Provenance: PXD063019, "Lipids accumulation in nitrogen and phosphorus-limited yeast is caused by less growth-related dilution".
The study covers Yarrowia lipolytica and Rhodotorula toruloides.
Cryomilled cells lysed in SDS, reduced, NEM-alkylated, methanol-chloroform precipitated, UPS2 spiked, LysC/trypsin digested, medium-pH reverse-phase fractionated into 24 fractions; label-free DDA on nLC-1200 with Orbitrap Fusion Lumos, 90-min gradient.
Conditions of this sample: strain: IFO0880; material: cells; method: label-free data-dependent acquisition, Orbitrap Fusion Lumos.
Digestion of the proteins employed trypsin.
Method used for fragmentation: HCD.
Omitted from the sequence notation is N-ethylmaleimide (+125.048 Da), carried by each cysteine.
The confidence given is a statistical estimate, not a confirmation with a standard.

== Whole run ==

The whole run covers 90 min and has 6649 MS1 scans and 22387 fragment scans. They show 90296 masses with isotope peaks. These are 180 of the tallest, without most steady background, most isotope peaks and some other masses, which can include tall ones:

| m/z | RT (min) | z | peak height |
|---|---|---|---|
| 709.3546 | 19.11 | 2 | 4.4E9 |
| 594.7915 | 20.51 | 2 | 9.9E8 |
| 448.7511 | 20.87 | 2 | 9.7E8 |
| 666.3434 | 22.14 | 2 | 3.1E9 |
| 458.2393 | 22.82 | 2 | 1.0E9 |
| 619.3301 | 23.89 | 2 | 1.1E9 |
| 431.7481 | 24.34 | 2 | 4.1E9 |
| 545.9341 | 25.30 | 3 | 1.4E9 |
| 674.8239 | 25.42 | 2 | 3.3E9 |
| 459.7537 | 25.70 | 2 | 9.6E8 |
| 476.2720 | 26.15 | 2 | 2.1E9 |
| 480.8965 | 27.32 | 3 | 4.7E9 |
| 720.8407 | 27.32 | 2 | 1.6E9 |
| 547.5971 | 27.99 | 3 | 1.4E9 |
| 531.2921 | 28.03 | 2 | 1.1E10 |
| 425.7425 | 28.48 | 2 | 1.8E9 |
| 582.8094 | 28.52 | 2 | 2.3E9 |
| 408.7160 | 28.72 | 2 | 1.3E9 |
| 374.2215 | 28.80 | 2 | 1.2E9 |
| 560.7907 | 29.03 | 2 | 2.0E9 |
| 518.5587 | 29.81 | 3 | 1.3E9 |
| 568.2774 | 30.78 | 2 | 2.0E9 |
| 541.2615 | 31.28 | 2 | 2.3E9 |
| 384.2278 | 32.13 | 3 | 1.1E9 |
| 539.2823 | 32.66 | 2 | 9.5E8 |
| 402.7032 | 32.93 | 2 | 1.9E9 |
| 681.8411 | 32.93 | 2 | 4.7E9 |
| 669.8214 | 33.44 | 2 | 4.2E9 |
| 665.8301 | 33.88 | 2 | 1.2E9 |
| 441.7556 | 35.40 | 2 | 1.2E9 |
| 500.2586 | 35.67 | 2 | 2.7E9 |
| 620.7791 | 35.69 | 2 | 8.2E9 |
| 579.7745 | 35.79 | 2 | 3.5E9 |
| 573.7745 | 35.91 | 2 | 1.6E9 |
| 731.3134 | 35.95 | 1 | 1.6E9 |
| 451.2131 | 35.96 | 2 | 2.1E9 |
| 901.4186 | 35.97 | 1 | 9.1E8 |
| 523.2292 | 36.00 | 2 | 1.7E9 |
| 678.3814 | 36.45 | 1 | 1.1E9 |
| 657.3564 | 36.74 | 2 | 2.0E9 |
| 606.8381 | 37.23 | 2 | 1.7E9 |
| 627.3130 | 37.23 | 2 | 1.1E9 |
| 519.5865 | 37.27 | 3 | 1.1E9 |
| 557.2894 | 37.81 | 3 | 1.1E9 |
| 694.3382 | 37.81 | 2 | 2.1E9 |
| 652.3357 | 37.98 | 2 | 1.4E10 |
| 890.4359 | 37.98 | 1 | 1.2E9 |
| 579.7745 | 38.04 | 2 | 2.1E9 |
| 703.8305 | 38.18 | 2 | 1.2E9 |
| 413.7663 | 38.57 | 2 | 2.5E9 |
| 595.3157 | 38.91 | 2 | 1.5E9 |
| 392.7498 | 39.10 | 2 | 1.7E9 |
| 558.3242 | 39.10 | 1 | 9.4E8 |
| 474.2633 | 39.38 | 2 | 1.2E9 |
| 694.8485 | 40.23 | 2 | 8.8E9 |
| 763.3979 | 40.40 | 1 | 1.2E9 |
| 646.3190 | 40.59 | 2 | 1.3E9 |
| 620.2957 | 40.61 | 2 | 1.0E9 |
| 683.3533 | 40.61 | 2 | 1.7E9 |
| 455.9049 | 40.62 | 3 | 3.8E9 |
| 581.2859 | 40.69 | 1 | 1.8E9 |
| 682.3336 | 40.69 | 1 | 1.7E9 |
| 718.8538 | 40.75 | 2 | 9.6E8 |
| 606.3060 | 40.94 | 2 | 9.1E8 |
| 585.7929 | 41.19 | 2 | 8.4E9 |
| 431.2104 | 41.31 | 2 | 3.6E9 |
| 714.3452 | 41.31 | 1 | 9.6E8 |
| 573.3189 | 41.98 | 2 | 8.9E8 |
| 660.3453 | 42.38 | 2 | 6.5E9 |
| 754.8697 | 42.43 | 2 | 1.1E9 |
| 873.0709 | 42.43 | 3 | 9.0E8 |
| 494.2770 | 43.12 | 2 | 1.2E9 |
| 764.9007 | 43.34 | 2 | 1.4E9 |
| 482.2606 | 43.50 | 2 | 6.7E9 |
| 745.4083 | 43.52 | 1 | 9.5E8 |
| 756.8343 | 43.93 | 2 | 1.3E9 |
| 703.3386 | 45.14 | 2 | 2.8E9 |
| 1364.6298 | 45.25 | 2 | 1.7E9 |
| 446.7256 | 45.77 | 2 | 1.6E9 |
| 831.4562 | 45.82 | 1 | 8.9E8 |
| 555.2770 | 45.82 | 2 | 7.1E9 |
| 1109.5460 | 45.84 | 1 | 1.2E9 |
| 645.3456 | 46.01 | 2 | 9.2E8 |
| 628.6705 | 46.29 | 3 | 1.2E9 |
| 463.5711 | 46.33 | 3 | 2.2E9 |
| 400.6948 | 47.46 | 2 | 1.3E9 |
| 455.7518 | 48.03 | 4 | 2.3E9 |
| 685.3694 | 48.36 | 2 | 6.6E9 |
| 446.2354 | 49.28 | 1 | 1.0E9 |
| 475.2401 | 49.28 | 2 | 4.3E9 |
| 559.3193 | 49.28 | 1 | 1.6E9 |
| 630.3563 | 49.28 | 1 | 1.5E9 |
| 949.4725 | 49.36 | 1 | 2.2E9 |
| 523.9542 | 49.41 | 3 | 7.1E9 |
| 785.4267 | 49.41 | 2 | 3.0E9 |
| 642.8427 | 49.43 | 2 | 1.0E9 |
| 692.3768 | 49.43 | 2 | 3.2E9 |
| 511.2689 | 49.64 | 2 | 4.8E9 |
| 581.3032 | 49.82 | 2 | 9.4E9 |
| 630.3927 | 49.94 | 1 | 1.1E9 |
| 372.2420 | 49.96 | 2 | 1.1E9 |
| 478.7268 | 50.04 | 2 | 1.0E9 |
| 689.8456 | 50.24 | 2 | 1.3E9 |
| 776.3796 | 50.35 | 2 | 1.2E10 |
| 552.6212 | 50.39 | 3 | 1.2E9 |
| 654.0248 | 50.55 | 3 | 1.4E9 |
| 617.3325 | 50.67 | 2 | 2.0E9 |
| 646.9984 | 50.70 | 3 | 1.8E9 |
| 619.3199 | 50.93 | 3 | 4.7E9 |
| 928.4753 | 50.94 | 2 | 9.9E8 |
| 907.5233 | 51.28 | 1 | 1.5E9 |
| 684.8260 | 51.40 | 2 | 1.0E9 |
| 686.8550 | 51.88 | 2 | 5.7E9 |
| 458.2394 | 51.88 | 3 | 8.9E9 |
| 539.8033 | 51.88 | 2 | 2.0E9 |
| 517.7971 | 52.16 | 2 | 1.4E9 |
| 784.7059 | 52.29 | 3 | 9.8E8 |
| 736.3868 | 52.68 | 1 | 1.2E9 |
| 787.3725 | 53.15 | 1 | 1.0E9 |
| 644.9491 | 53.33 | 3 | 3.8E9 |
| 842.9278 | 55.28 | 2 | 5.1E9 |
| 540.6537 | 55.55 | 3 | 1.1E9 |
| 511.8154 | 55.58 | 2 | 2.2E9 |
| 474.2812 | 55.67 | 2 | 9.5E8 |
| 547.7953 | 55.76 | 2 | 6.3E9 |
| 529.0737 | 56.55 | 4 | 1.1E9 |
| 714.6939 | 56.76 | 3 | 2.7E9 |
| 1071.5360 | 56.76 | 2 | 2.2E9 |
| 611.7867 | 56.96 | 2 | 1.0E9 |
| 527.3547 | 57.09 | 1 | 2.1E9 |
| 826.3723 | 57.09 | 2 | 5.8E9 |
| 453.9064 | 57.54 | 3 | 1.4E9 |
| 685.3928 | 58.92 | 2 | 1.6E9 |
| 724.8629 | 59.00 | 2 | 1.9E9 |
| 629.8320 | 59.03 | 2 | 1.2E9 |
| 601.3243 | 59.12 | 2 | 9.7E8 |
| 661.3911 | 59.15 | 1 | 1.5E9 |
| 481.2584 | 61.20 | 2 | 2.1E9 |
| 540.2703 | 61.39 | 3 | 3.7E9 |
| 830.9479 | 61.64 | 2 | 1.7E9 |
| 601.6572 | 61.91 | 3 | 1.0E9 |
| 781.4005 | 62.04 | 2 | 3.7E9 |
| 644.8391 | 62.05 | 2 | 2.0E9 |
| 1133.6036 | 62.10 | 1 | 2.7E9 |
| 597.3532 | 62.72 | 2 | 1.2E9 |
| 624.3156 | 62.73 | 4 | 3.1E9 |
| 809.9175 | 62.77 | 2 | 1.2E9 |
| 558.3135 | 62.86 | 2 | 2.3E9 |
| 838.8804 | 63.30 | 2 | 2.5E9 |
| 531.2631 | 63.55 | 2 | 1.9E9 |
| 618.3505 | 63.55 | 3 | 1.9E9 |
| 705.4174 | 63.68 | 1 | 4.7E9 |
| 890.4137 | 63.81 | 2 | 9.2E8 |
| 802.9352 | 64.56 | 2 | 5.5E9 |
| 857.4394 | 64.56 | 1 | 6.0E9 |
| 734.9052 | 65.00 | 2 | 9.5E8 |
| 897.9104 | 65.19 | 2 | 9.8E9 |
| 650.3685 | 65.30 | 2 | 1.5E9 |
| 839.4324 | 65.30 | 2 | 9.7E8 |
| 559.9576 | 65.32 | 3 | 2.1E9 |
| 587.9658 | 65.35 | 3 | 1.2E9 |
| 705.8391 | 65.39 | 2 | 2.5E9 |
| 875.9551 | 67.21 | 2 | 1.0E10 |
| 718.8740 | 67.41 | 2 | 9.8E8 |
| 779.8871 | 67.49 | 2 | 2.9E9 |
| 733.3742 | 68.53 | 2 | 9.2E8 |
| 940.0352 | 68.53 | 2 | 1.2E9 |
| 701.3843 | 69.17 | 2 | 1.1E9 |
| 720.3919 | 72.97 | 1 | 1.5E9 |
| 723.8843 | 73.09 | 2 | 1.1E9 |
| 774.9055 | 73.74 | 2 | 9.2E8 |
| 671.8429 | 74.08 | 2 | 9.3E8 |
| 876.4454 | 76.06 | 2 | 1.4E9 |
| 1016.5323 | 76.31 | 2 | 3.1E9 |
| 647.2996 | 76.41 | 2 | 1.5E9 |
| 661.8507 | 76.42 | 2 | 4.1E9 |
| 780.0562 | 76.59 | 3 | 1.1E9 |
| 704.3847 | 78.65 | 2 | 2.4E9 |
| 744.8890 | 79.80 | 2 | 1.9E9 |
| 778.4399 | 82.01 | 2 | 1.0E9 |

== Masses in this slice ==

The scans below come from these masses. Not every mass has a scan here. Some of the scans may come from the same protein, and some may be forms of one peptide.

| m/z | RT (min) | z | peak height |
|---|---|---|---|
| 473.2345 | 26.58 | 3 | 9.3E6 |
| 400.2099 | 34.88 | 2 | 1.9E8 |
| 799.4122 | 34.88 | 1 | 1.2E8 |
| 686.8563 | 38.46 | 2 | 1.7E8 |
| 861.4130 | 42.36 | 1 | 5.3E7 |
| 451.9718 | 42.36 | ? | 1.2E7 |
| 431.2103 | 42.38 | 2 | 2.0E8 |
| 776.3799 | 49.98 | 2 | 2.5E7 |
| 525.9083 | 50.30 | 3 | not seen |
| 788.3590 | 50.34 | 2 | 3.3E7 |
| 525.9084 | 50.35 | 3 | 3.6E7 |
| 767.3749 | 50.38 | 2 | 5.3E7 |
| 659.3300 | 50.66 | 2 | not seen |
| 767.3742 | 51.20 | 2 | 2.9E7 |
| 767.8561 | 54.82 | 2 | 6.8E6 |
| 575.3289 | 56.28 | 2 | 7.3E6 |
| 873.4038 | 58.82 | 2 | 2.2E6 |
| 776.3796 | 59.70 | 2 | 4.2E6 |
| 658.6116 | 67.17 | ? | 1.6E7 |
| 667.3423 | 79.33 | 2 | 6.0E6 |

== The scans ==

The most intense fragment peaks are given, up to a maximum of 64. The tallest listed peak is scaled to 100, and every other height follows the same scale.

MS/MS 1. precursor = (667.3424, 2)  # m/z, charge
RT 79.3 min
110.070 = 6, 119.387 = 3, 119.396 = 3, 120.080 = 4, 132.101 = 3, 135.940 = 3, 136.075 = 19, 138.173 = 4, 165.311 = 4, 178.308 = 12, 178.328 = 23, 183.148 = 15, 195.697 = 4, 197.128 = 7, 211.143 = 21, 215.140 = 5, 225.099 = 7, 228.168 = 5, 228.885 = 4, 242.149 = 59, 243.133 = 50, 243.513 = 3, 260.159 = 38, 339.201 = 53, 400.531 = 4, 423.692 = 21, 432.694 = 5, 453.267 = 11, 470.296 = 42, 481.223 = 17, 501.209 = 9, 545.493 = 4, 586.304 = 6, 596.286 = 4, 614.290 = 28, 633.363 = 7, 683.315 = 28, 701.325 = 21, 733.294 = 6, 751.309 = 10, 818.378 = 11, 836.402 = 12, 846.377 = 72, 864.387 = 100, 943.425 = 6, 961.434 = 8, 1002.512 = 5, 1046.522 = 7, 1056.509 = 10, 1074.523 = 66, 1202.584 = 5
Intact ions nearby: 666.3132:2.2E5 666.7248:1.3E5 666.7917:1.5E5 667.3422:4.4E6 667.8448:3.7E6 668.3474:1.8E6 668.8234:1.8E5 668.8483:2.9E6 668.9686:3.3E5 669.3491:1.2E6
Matches:
#1 HSEFISYPIQL, high
Protein: Hsp90 protein-domain containing protein (AAT19DRAFT_11492, A0A2S9ZWY4)
Fragment matches: immonium H = 110.07; immonium F = 120.08; y1 = 132.10; immonium Y = 136.08; internal PI-CO = 183.15; internal PI = 211.14; b2 = 225.10; y2-H2O = 242.15; y2-NH3 = 243.13; y2 = 260.16; internal PIQ = 339.20; b7-H2O++ = 423.69; b7++ = 432.69; y4-NH3 = 453.27; y4 = 470.30; b8++ = 481.22; b4 = 501.21; b5-H2O = 596.29; b5 = 614.29; y5 = 633.36; b6-H2O = 683.32; b6 = 701.33; b7-H2O = 846.38; b7 = 864.39; b8-H2O = 943.43; b8 = 961.43; a9 = 1046.52; b9-H2O = 1056.51; b9 = 1074.52; b10 = 1202.58

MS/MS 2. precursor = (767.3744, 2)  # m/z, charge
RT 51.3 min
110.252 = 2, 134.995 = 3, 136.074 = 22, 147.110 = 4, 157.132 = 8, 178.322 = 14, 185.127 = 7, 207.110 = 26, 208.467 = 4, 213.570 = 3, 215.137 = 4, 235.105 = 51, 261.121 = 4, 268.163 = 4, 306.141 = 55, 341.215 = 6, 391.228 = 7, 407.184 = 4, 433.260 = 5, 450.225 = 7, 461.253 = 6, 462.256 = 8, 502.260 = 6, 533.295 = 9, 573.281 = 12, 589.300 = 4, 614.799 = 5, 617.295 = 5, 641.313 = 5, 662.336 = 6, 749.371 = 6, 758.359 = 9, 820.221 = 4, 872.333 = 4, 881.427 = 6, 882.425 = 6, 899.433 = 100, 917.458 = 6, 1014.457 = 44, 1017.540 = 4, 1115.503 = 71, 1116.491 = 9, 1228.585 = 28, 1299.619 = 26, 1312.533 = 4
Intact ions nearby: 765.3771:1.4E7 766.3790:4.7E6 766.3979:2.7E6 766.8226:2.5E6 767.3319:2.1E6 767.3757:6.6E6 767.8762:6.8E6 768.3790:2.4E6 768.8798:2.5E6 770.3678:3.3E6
Matches: unassigned

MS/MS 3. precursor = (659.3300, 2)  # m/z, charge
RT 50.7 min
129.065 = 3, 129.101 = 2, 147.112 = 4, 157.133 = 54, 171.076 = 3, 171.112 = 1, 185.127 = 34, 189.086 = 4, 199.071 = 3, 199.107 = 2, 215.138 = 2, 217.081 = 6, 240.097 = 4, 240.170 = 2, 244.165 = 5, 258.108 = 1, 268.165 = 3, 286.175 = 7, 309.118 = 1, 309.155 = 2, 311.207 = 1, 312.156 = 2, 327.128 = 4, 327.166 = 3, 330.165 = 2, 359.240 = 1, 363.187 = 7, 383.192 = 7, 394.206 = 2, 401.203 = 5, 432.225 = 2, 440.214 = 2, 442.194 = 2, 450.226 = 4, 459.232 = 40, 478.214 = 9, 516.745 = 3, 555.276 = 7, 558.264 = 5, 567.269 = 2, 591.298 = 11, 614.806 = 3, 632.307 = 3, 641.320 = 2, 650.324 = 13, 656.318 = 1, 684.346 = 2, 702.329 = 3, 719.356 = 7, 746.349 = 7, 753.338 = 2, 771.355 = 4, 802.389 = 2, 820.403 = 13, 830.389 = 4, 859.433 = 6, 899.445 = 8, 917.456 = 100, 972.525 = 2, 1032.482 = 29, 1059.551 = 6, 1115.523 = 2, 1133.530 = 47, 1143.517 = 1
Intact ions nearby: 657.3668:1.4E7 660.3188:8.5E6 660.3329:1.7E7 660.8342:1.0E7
Matches:
#1 ALTDPTQLDSEK, high
Protein: Hsp90 protein-domain containing protein (AAT19DRAFT_11492, A0A2S9ZWY4)
Fragment matches: y1-H2O = 129.10; y1 = 147.11; a2 = 157.13; internal PT-CO = 171.11; b2 = 185.13; internal TD-CO = 189.09; internal TD-H2O = 199.07; internal PT = 199.11; internal LT = 215.14; internal TD = 217.08; b3-H2O = 268.17; b3 = 286.18; internal PTQ-H2O = 309.16; internal LTD-H2O = 312.16; internal PTQ = 327.17; internal LTD = 330.17; y3 = 363.19; b4-H2O = 383.19; b4 = 401.20; internal DPTQ = 442.19; y8-H2O++ = 450.23; y8++ = 459.23; y4 = 478.21; y9++ = 516.75; internal PTQLD = 555.28; y10-H2O++ = 558.26; y10++ = 567.27; y5 = 591.30; y11-H2O++ = 614.81; p-H2O++ = 650.32; y6-NH3 = 702.33; y6 = 719.36; y7-H2O = 802.39; y7 = 820.40; y8-H2O = 899.45; y8 = 917.46; y9 = 1032.48; y10-H2O = 1115.52; y10 = 1133.53

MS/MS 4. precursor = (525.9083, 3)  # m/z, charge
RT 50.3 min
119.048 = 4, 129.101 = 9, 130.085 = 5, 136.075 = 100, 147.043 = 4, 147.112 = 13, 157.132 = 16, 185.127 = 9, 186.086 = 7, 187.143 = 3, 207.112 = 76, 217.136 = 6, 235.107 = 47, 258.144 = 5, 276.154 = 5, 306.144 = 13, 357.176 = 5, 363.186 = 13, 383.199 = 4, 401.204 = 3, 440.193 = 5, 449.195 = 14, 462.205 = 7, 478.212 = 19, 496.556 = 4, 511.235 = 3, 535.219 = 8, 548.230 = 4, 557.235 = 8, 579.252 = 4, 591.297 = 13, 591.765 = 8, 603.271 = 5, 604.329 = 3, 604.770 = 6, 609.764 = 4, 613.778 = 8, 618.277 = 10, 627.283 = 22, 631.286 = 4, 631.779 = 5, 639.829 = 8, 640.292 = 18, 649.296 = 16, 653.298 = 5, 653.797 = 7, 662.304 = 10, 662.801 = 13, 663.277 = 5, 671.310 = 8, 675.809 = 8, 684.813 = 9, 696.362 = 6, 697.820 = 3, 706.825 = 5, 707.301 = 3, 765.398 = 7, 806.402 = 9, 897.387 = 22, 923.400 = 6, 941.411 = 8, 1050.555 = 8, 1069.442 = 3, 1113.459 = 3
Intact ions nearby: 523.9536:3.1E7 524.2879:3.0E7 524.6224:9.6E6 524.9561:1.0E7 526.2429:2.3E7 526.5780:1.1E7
Relative to scan 3, the neutral mass is about 258.06 Da heavier. The peaks in common include that scan's y1, y3, y4 and y5.
Matches:
#1 YAALTDPTQLDSEK plus an aluminium ion in place of three protons (+23.958 Da), site not determined, fairly high
Protein: Hsp90 protein-domain containing protein (AAT19DRAFT_11492, A0A2S9ZWY4)
Fragment matches: y1-H2O = 129.10; y1-NH3 = 130.09; immonium Y = 136.08; y1 = 147.11; internal AL-CO = 157.13; internal AL = 185.13; a2 = 207.11; b2 = 235.11; y2-H2O = 258.14; y2 = 276.15; b3 = 306.14; internal QLD = 357.18; y3 = 363.19; y4 = 478.21; y10++ = 579.25; y5 = 591.30; y12-H2O++ = 662.30; y12-H2O++ M+1 = 662.80; y12++ = 671.31; y13-H2O++ = 697.82; y13++ = 706.83

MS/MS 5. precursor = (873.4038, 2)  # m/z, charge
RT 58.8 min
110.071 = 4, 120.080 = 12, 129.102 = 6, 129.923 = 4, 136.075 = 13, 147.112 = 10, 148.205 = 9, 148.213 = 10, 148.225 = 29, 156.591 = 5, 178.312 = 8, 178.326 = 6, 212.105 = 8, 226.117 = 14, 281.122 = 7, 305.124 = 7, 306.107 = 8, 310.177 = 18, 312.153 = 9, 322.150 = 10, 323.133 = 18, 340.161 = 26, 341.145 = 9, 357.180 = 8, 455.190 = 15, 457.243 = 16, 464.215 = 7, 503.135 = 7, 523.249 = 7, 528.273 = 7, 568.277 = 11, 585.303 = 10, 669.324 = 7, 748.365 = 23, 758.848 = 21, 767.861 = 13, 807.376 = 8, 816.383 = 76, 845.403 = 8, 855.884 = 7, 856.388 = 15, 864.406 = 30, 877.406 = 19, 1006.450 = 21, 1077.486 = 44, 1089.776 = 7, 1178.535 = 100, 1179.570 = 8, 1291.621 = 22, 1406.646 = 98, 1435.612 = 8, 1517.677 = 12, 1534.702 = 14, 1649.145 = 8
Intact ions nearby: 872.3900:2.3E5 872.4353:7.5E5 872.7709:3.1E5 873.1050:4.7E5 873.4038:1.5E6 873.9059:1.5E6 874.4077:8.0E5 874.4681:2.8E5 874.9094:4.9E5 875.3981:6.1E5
Matches:
#1 NPQDITAEEYGAFYK, high
Protein: Hsp90 protein-domain containing protein (AAT19DRAFT_11492, A0A2S9ZWY4)
Fragment matches: immonium F = 120.08; y1-H2O = 129.10; immonium Y = 136.08; y1 = 147.11; b2 = 212.11; internal PQ = 226.12; y2 = 310.18; b3-H2O = 322.15; b3-NH3 = 323.13; b3 = 340.16; internal PQD = 341.15; b4 = 455.19; y3 = 457.24; b5 = 568.28; y5 = 585.30; b6 = 669.32; y6 = 748.37; y13-H2O++ = 758.85; y13++ = 767.86; y14-H2O++ = 807.38; y14++ = 816.38; p-H2O++ = 864.41; y7 = 877.41; y8 = 1006.45; y9 = 1077.49; y10 = 1178.54; y11 = 1291.62; y12 = 1406.65; y13-NH3 = 1517.68; y13 = 1534.70

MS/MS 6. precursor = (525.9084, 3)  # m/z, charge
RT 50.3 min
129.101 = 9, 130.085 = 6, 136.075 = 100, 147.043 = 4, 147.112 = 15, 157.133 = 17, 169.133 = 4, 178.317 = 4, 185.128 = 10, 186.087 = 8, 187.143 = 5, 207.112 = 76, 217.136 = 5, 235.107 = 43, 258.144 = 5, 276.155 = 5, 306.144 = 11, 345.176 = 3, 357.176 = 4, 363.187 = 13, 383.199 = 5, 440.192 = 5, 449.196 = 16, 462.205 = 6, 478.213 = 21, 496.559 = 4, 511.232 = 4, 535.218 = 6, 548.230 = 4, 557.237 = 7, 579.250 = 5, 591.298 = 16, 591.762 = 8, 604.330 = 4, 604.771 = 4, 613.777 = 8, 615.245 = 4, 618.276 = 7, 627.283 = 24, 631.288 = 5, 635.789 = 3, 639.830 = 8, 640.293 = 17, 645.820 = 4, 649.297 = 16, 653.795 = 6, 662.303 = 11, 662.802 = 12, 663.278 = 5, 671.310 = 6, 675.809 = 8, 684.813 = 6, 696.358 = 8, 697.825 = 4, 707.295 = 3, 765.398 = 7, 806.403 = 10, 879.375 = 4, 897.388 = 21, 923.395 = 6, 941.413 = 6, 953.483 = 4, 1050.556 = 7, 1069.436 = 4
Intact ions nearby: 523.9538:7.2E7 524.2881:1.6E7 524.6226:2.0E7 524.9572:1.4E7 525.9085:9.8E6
The same precursor as scan 4 and at about the same time. The peaks in common include scan 4's b3, y1, y2, y3, y4, y5, y10++ and y12++.
Matches:
#1 YAALTDPTQLDSEK plus an aluminium ion in place of three protons (+23.958 Da), site not determined, fairly high
Protein: Hsp90 protein-domain containing protein (AAT19DRAFT_11492, A0A2S9ZWY4)
Fragment matches: y1-H2O = 129.10; y1-NH3 = 130.09; immonium Y = 136.08; y1 = 147.11; internal AL-CO = 157.13; internal AL = 185.13; a2 = 207.11; b2 = 235.11; y2-H2O = 258.14; y2 = 276.16; b3 = 306.14; y3-H2O = 345.18; internal QLD = 357.18; y3 = 363.19; y4 = 478.21; y10++ = 579.25; y5 = 591.30; y11-NH3++ = 627.28; y11++ = 635.79; y12-H2O++ = 662.30; y12-NH3++ = 662.80; y12++ = 671.31; y13-H2O++ = 697.83

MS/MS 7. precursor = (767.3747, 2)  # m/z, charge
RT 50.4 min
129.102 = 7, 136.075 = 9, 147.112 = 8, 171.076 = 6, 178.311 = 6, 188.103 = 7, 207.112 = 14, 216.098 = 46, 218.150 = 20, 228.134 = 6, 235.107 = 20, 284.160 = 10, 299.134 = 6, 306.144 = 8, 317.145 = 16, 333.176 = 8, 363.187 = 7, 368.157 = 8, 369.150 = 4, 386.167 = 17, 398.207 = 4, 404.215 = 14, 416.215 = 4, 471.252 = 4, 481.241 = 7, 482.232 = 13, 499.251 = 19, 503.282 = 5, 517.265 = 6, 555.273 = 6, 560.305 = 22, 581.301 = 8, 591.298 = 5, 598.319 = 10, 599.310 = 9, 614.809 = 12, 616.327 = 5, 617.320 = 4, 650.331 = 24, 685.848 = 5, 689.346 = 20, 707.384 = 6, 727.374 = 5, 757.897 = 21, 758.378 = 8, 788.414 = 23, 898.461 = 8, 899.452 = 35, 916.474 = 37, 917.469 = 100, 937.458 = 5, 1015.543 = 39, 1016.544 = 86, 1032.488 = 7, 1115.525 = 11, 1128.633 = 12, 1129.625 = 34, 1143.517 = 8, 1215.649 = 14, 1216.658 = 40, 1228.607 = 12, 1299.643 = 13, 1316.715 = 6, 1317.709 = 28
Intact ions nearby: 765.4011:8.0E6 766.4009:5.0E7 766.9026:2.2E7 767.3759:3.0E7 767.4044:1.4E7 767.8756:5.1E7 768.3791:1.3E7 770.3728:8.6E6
Against scan 4, the neutral mass is about 41.97 Da lighter. Shared peaks include that scan's b2, b3, y1, y3 and y5. Shifted by that mass, divided by the ion's charge: that scan's y12++ to 650.33, y13++ to 685.85.
Matches:
#1 YAALT[Dehydrated]DPTQLDSEK, fairly high
Protein: Hsp90 protein-domain containing protein (AAT19DRAFT_11492, A0A2S9ZWY4)
Fragment matches: y1-H2O = 129.10; immonium Y = 136.08; y1 = 147.11; a2 = 207.11; b2 = 235.11; b3 = 306.14; y3 = 363.19; y5 = 591.30; y11++ = 614.81; y12++ = 650.33; y13++ = 685.85; p-H2O++ = 758.38; y8-H2O = 899.45; y8 = 917.47; y9 = 1032.49; y10 = 1115.53; y11 = 1228.61; y12 = 1299.64

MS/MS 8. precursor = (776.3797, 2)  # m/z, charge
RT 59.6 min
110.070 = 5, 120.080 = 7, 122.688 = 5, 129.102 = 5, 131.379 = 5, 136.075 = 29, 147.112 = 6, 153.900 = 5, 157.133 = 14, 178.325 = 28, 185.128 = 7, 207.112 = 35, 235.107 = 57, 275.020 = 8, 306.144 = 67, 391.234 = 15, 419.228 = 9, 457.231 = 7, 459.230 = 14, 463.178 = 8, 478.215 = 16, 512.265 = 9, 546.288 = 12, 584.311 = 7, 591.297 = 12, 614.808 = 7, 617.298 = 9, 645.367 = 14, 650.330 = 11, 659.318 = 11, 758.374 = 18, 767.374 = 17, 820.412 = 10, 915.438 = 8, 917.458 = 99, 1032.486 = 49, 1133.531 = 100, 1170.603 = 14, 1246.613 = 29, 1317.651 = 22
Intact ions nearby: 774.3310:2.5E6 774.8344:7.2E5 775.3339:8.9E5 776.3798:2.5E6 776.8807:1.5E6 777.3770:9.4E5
Relative to scan 7, this peptide measures about 18.01 Da heavier. The peaks in common include scan 7's b2, b3, y1, y5, y8 and y9. Shifted by that mass: that scan's y10 to 1133.53, y11 to 1246.61, y12 to 1317.65.
Matches:
#1 YAALTDPTQLDSEK, high
Protein: Hsp90 protein-domain containing protein (AAT19DRAFT_11492, A0A2S9ZWY4)
Fragment matches: y1-H2O = 129.10; immonium Y = 136.08; y1 = 147.11; internal AL-CO = 157.13; internal AL = 185.13; a2 = 207.11; b2 = 235.11; b3 = 306.14; a4 = 391.23; b4 = 419.23; y8++ = 459.23; y4 = 478.22; y5 = 591.30; y11-H2O++ = 614.81; b6-H2O = 617.30; y12-H2O++ = 650.33; p-H2O++ = 767.37; y7 = 820.41; y8 = 917.46; y9 = 1032.49; y10 = 1133.53; y11 = 1246.61; y12 = 1317.65

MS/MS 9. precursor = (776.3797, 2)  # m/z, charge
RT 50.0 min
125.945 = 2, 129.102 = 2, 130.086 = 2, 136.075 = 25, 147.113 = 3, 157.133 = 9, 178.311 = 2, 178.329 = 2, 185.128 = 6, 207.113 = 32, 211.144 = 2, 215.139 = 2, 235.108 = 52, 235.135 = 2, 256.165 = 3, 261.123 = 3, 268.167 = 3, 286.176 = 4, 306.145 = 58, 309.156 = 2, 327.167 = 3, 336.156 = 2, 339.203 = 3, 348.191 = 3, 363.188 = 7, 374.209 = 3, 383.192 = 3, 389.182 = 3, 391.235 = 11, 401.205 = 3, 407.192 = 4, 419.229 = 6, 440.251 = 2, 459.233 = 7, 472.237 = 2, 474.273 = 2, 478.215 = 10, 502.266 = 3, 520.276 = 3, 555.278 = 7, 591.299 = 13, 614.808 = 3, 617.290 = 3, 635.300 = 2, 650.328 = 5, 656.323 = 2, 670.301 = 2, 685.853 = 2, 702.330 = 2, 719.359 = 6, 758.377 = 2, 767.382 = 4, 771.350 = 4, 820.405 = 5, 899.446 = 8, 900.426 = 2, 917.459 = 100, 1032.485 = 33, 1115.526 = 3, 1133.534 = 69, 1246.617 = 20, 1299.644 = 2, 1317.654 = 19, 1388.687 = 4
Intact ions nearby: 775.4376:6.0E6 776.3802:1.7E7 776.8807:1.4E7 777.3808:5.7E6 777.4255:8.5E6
Same precursor as scan 8, but 10 min earlier. Recurring here: scan 8's y5, y7, y8, y8++, y9, y10, y11 and y12.
Matches:
#1 YAALTDPTQLDSEK, high
Protein: Hsp90 protein-domain containing protein (AAT19DRAFT_11492, A0A2S9ZWY4)
Fragment matches: y1-H2O = 129.10; y1-NH3 = 130.09; immonium Y = 136.08; y1 = 147.11; internal AL-CO = 157.13; internal AL = 185.13; a2 = 207.11; internal LT = 215.14; b2 = 235.11; internal AAL = 256.17; internal ALT-H2O = 268.17; internal ALT = 286.18; b3 = 306.15; internal PTQ-H2O = 309.16; internal PTQ = 327.17; y3 = 363.19; a4 = 391.24; internal ALTD = 401.21; b4 = 419.23; internal PTQL = 440.25; y8++ = 459.23; y4 = 478.22; b5-H2O = 502.27; b5 = 520.28; internal PTQLD = 555.28; y5 = 591.30; y11-H2O++ = 614.81; b6-H2O = 617.29; b6 = 635.30; y12-H2O++ = 650.33; y6-NH3 = 702.33; y6 = 719.36; p-H2O++ = 767.38; y7 = 820.41; y8-H2O = 899.45; y8-NH3 = 900.43; y8 = 917.46; y9 = 1032.49; y10-H2O = 1115.53; y10 = 1133.53; y11 = 1246.62; y12-H2O = 1299.64; y12 = 1317.65; y13 = 1388.69

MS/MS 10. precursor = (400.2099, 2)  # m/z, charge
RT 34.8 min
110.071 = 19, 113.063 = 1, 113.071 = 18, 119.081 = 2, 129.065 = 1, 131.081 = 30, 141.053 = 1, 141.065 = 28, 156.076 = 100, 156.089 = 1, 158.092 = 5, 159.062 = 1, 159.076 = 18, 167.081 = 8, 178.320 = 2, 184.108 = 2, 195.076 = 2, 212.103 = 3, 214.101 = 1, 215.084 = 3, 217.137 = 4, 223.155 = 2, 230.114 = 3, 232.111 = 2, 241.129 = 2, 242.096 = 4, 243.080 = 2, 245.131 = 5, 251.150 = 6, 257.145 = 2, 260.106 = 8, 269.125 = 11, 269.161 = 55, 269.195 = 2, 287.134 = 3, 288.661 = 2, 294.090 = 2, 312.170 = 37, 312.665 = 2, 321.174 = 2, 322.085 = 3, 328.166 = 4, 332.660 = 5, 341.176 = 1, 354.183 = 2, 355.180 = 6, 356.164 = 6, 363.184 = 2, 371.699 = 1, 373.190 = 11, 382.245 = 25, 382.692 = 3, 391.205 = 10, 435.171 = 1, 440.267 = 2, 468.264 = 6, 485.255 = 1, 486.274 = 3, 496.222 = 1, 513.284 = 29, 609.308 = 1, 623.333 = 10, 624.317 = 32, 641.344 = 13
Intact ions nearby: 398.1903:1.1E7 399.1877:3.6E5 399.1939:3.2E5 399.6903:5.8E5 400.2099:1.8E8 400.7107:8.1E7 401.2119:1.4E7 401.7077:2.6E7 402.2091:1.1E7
Matches:
#1 GTQMILH, high
Protein: Hsp90 protein-domain containing protein (AAT19DRAFT_11492, A0A2S9ZWY4)
Fragment matches: immonium H = 110.07; a2 = 131.08; b2-H2O = 141.07; y1 = 156.08; b2 = 159.08; internal TQ-H2O = 212.10; internal MI-CO = 217.14; internal TQ = 230.11; internal QM-CO = 232.11; internal MI = 245.13; y2-H2O = 251.15; y4++ = 257.15; internal QM = 260.11; b3-H2O = 269.13; y2 = 269.16; b3 = 287.13; y5-NH3++ = 312.67; y5++ = 321.17; y6-NH3++ = 363.18; y6++ = 371.70; internal QMI = 373.19; y3 = 382.25; p-H2O++ = 391.21; internal QMIL = 486.27; y4 = 513.28; y5-NH3 = 624.32; y5 = 641.34

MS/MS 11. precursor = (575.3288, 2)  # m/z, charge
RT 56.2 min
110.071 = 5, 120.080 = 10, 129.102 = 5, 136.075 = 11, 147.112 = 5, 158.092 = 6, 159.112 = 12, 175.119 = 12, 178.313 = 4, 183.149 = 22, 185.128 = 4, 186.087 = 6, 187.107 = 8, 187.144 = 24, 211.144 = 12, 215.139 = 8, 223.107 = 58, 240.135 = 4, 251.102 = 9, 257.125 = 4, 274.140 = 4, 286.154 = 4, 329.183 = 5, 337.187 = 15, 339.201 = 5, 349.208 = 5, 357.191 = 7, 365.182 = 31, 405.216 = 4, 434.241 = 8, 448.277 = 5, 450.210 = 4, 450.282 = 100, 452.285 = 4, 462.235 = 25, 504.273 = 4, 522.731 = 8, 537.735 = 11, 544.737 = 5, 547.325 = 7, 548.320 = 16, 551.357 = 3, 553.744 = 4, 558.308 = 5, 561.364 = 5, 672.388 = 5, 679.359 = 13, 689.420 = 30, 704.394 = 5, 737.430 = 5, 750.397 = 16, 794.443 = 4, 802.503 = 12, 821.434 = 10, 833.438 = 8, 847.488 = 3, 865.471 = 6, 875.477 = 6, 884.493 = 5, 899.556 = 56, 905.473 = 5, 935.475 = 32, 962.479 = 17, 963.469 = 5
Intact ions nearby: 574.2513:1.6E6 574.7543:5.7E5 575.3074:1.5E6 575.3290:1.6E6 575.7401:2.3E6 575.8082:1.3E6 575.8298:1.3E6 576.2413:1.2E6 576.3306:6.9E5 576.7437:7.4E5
Matches:
#1 SYPIQLVTTK, high
Protein: Hsp90 protein-domain containing protein (AAT19DRAFT_11492, A0A2S9ZWY4)
Fragment matches: y1-H2O = 129.10; immonium Y = 136.08; y1 = 147.11; a2 = 223.11; b2 = 251.10; internal PIQ = 339.20; y3 = 349.21; y4 = 448.28; y8++ = 450.28; internal PIQL = 452.29; internal PIQLV = 551.36; y5 = 561.36; y6-NH3 = 672.39; y6 = 689.42; y7 = 802.50; b8-H2O = 884.49; y8 = 899.56

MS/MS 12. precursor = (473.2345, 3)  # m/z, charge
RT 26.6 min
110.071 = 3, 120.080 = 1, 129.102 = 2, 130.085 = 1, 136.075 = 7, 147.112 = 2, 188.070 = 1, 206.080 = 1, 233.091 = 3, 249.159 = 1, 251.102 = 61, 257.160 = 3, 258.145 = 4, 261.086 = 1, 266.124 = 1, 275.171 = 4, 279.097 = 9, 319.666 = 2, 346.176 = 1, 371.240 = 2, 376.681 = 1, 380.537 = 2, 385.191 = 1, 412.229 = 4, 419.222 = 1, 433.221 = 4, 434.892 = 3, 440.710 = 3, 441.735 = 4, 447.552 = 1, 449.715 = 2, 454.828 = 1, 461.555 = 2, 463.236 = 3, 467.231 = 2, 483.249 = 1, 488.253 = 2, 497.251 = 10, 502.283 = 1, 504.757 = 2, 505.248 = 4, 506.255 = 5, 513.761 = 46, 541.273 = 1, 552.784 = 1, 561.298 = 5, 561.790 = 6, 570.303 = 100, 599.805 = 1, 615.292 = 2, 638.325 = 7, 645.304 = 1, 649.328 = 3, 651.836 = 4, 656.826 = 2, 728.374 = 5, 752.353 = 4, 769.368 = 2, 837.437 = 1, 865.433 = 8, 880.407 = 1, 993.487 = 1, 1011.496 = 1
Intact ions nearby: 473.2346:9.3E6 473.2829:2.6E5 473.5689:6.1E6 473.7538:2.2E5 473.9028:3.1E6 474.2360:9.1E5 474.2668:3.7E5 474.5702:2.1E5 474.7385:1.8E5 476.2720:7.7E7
Matches:
#1 DYITRMPEHQK, high
Protein: Hsp90 protein-domain containing protein (AAT19DRAFT_11492, A0A2S9ZWY4)
Fragment matches: immonium H = 110.07; y1-H2O = 129.10; y1-NH3 = 130.09; immonium Y = 136.08; y1 = 147.11; a2 = 251.10; y2-H2O = 257.16; y2-NH3 = 258.15; b2-H2O = 261.09; internal HQ = 266.12; y2 = 275.17; b2 = 279.10; y5++ = 319.67; internal ITR = 371.24; y9+++ = 380.54; y6++ = 385.19; y3 = 412.23; y10+++ = 434.89; y7++ = 463.24; p-H2O+++ = 467.23; internal ITRM = 502.28; y8-H2O++ = 504.76; y8-NH3++ = 505.25; y8++ = 513.76; y4 = 541.27; y9-H2O++ = 561.30; y9-NH3++ = 561.79; y9++ = 570.30; y5 = 638.33; b5 = 649.33; y10++ = 651.84; y6 = 769.37

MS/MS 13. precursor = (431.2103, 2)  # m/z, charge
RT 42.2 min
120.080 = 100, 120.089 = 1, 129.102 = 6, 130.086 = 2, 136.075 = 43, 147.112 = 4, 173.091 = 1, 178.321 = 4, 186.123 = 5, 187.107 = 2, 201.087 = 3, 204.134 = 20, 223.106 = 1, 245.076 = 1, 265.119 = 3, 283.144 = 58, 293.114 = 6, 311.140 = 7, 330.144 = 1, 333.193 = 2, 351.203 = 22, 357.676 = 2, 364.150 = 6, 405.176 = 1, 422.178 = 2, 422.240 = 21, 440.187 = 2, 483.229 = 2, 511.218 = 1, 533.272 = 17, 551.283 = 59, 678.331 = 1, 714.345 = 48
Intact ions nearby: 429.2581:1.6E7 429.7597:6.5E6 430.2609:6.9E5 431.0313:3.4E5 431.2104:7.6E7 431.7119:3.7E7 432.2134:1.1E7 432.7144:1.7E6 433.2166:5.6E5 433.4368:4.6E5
Matches:
#1 FYEAFGK, high
Protein: Hsp90 protein-domain containing protein (AAT19DRAFT_11492, A0A2S9ZWY4)
Fragment matches: immonium F = 120.08; y1-H2O = 129.10; y1-NH3 = 130.09; immonium Y = 136.08; y1 = 147.11; internal EA-CO = 173.09; y2-H2O = 186.12; y2-NH3 = 187.11; internal EA = 201.09; y2 = 204.13; internal YE-CO = 265.12; a2 = 283.14; internal YE = 293.11; b2 = 311.14; y3-H2O = 333.19; y3 = 351.20; y6++ = 357.68; internal YEA = 364.15; internal EAFG = 405.18; y4 = 422.24; b4 = 511.22; y5-H2O = 533.27; y5 = 551.28; y6 = 714.35

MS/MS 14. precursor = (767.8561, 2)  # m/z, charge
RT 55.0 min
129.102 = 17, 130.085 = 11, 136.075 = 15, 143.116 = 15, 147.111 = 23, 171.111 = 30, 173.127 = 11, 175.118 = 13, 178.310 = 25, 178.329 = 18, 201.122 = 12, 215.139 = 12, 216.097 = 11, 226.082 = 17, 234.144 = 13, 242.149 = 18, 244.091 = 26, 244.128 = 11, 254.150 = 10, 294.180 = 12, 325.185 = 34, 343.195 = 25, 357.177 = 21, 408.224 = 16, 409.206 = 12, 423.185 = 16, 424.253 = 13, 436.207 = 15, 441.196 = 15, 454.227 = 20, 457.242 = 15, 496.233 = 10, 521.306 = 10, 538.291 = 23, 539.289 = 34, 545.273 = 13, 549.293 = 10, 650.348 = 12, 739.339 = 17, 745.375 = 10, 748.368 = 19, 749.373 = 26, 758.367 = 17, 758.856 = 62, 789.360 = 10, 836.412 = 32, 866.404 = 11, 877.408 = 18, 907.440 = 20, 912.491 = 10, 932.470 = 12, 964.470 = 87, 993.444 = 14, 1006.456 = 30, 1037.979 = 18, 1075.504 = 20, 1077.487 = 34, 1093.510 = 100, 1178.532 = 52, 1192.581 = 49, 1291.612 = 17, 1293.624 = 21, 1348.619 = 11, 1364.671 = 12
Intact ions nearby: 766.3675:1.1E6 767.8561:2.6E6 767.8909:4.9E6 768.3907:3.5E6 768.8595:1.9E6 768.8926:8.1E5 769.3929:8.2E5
Relative to scan 5, this peptide measures about 211.10 Da lighter. Recurring here: scan 5's y1, y3, y6, y7, y8, y9, y10 and y11. Moved by the same mass: that scan's b4 to 244.09 (b2 here), b5 to 357.18 (b3 here).
Matches:
#1 QDITAEEYGAFYK, high
Protein: Hsp90 protein-domain containing protein (AAT19DRAFT_11492, A0A2S9ZWY4)
Fragment matches: y1-H2O = 129.10; y1-NH3 = 130.09; immonium Y = 136.08; y1 = 147.11; a2 = 216.10; b2-H2O = 226.08; b2 = 244.09; b3 = 357.18; b4-NH3 = 441.20; y3 = 457.24; y6 = 748.37; p-H2O++ = 758.86; y7 = 877.41; y8 = 1006.46; y9 = 1077.49; y10 = 1178.53; y11 = 1291.61

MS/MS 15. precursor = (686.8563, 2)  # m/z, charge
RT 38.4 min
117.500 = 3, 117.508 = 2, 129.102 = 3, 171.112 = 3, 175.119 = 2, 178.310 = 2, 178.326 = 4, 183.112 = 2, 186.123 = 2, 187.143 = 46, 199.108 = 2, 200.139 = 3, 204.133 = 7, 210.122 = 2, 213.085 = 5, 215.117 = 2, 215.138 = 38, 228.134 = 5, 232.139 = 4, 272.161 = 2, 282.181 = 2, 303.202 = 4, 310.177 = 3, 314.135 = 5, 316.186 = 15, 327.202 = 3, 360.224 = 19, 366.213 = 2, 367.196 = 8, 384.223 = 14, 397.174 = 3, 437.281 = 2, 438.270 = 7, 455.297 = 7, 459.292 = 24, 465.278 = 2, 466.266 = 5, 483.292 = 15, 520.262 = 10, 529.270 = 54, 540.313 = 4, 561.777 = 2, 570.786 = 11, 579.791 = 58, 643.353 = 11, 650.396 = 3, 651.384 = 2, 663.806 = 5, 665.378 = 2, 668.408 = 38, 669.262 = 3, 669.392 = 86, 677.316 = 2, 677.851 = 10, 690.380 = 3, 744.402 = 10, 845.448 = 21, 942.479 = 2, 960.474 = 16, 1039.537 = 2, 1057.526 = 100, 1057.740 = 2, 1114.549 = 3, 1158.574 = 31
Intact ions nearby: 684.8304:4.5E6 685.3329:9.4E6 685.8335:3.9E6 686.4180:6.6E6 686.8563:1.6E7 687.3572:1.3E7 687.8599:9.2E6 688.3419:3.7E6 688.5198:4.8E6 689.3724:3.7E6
Matches:
#1 TITPDTTNPSLGR, high
Protein: Hsp90 protein-domain containing protein (AAT19DRAFT_11492, A0A2S9ZWY4)
Fragment matches: internal LG = 171.11; y1 = 175.12; a2 = 187.14; internal TP = 199.11; internal PD = 213.09; y2-NH3 = 215.12; b2 = 215.14; y2 = 232.14; internal TPD = 314.14; b3 = 316.19; y10-H2O++ = 520.26; y10++ = 529.27; y11-H2O++ = 570.79; y11++ = 579.79; y6 = 643.35; p-H2O++ = 677.85; y7 = 744.40; y8 = 845.45; y9 = 960.47; y10 = 1057.53; y11 = 1158.57

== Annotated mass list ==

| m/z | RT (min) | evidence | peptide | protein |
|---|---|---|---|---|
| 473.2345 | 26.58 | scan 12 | DYITRMPEHQK | Hsp90 protein-domain containing protein (A0A2S9ZWY4) |
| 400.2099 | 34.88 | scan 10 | GTQMILH | Hsp90 protein-domain containing protein (A0A2S9ZWY4) |
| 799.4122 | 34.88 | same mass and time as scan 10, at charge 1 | GTQMILH | Hsp90 protein-domain containing protein (A0A2S9ZWY4) |
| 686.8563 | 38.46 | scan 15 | TITPDTTNPSLGR | Hsp90 protein-domain containing protein (A0A2S9ZWY4) |
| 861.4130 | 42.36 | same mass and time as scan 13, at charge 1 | FYEAFGK | Hsp90 protein-domain containing protein (A0A2S9ZWY4) |
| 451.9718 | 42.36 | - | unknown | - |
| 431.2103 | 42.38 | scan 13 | FYEAFGK | Hsp90 protein-domain containing protein (A0A2S9ZWY4) |
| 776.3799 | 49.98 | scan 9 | YAALTDPTQLDSEK | Hsp90 protein-domain containing protein (A0A2S9ZWY4) |
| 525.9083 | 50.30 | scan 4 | YAALTDPTQLDSEK plus an aluminium ion in place of three protons (+23.958 Da), site not determined | Hsp90 protein-domain containing protein (A0A2S9ZWY4) |
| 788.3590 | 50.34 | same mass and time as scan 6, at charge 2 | YAALTDPTQLDSEK with an aluminium ion in place of three protons (+23.958 Da) (unlocalised) | Hsp90 protein-domain containing protein (A0A2S9ZWY4) |
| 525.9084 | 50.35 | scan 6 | YAALTDPTQLDSEK + an aluminium ion in place of three protons (+23.958 Da) (site open) | Hsp90 protein-domain containing protein (A0A2S9ZWY4) |
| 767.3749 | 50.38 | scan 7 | YAALT[Dehydrated]DPTQLDSEK | Hsp90 protein-domain containing protein (A0A2S9ZWY4) |
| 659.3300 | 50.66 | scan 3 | ALTDPTQLDSEK | Hsp90 protein-domain containing protein (A0A2S9ZWY4) |
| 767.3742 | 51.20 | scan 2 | unknown | - |
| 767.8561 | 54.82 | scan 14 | QDITAEEYGAFYK | Hsp90 protein-domain containing protein (A0A2S9ZWY4) |
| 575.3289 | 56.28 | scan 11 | SYPIQLVTTK | Hsp90 protein-domain containing protein (A0A2S9ZWY4) |
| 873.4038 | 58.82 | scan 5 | NPQDITAEEYGAFYK | Hsp90 protein-domain containing protein (A0A2S9ZWY4) |
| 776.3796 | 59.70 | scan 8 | YAALTDPTQLDSEK | Hsp90 protein-domain containing protein (A0A2S9ZWY4) |
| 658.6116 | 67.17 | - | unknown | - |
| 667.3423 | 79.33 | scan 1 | HSEFISYPIQL | Hsp90 protein-domain containing protein (A0A2S9ZWY4) |

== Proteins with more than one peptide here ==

- Scans 1, 3, 4, 5, 6, 7, 8, 9, 10, 11, 12, 13, 14 and 15: 10 peptides of Hsp90 protein-domain containing protein (AAT19DRAFT_11492, A0A2S9ZWY4). These scans cover residues 146-159, 256-275, 296-310, 367-381, 504-510 and 546-556 of its 797 residues.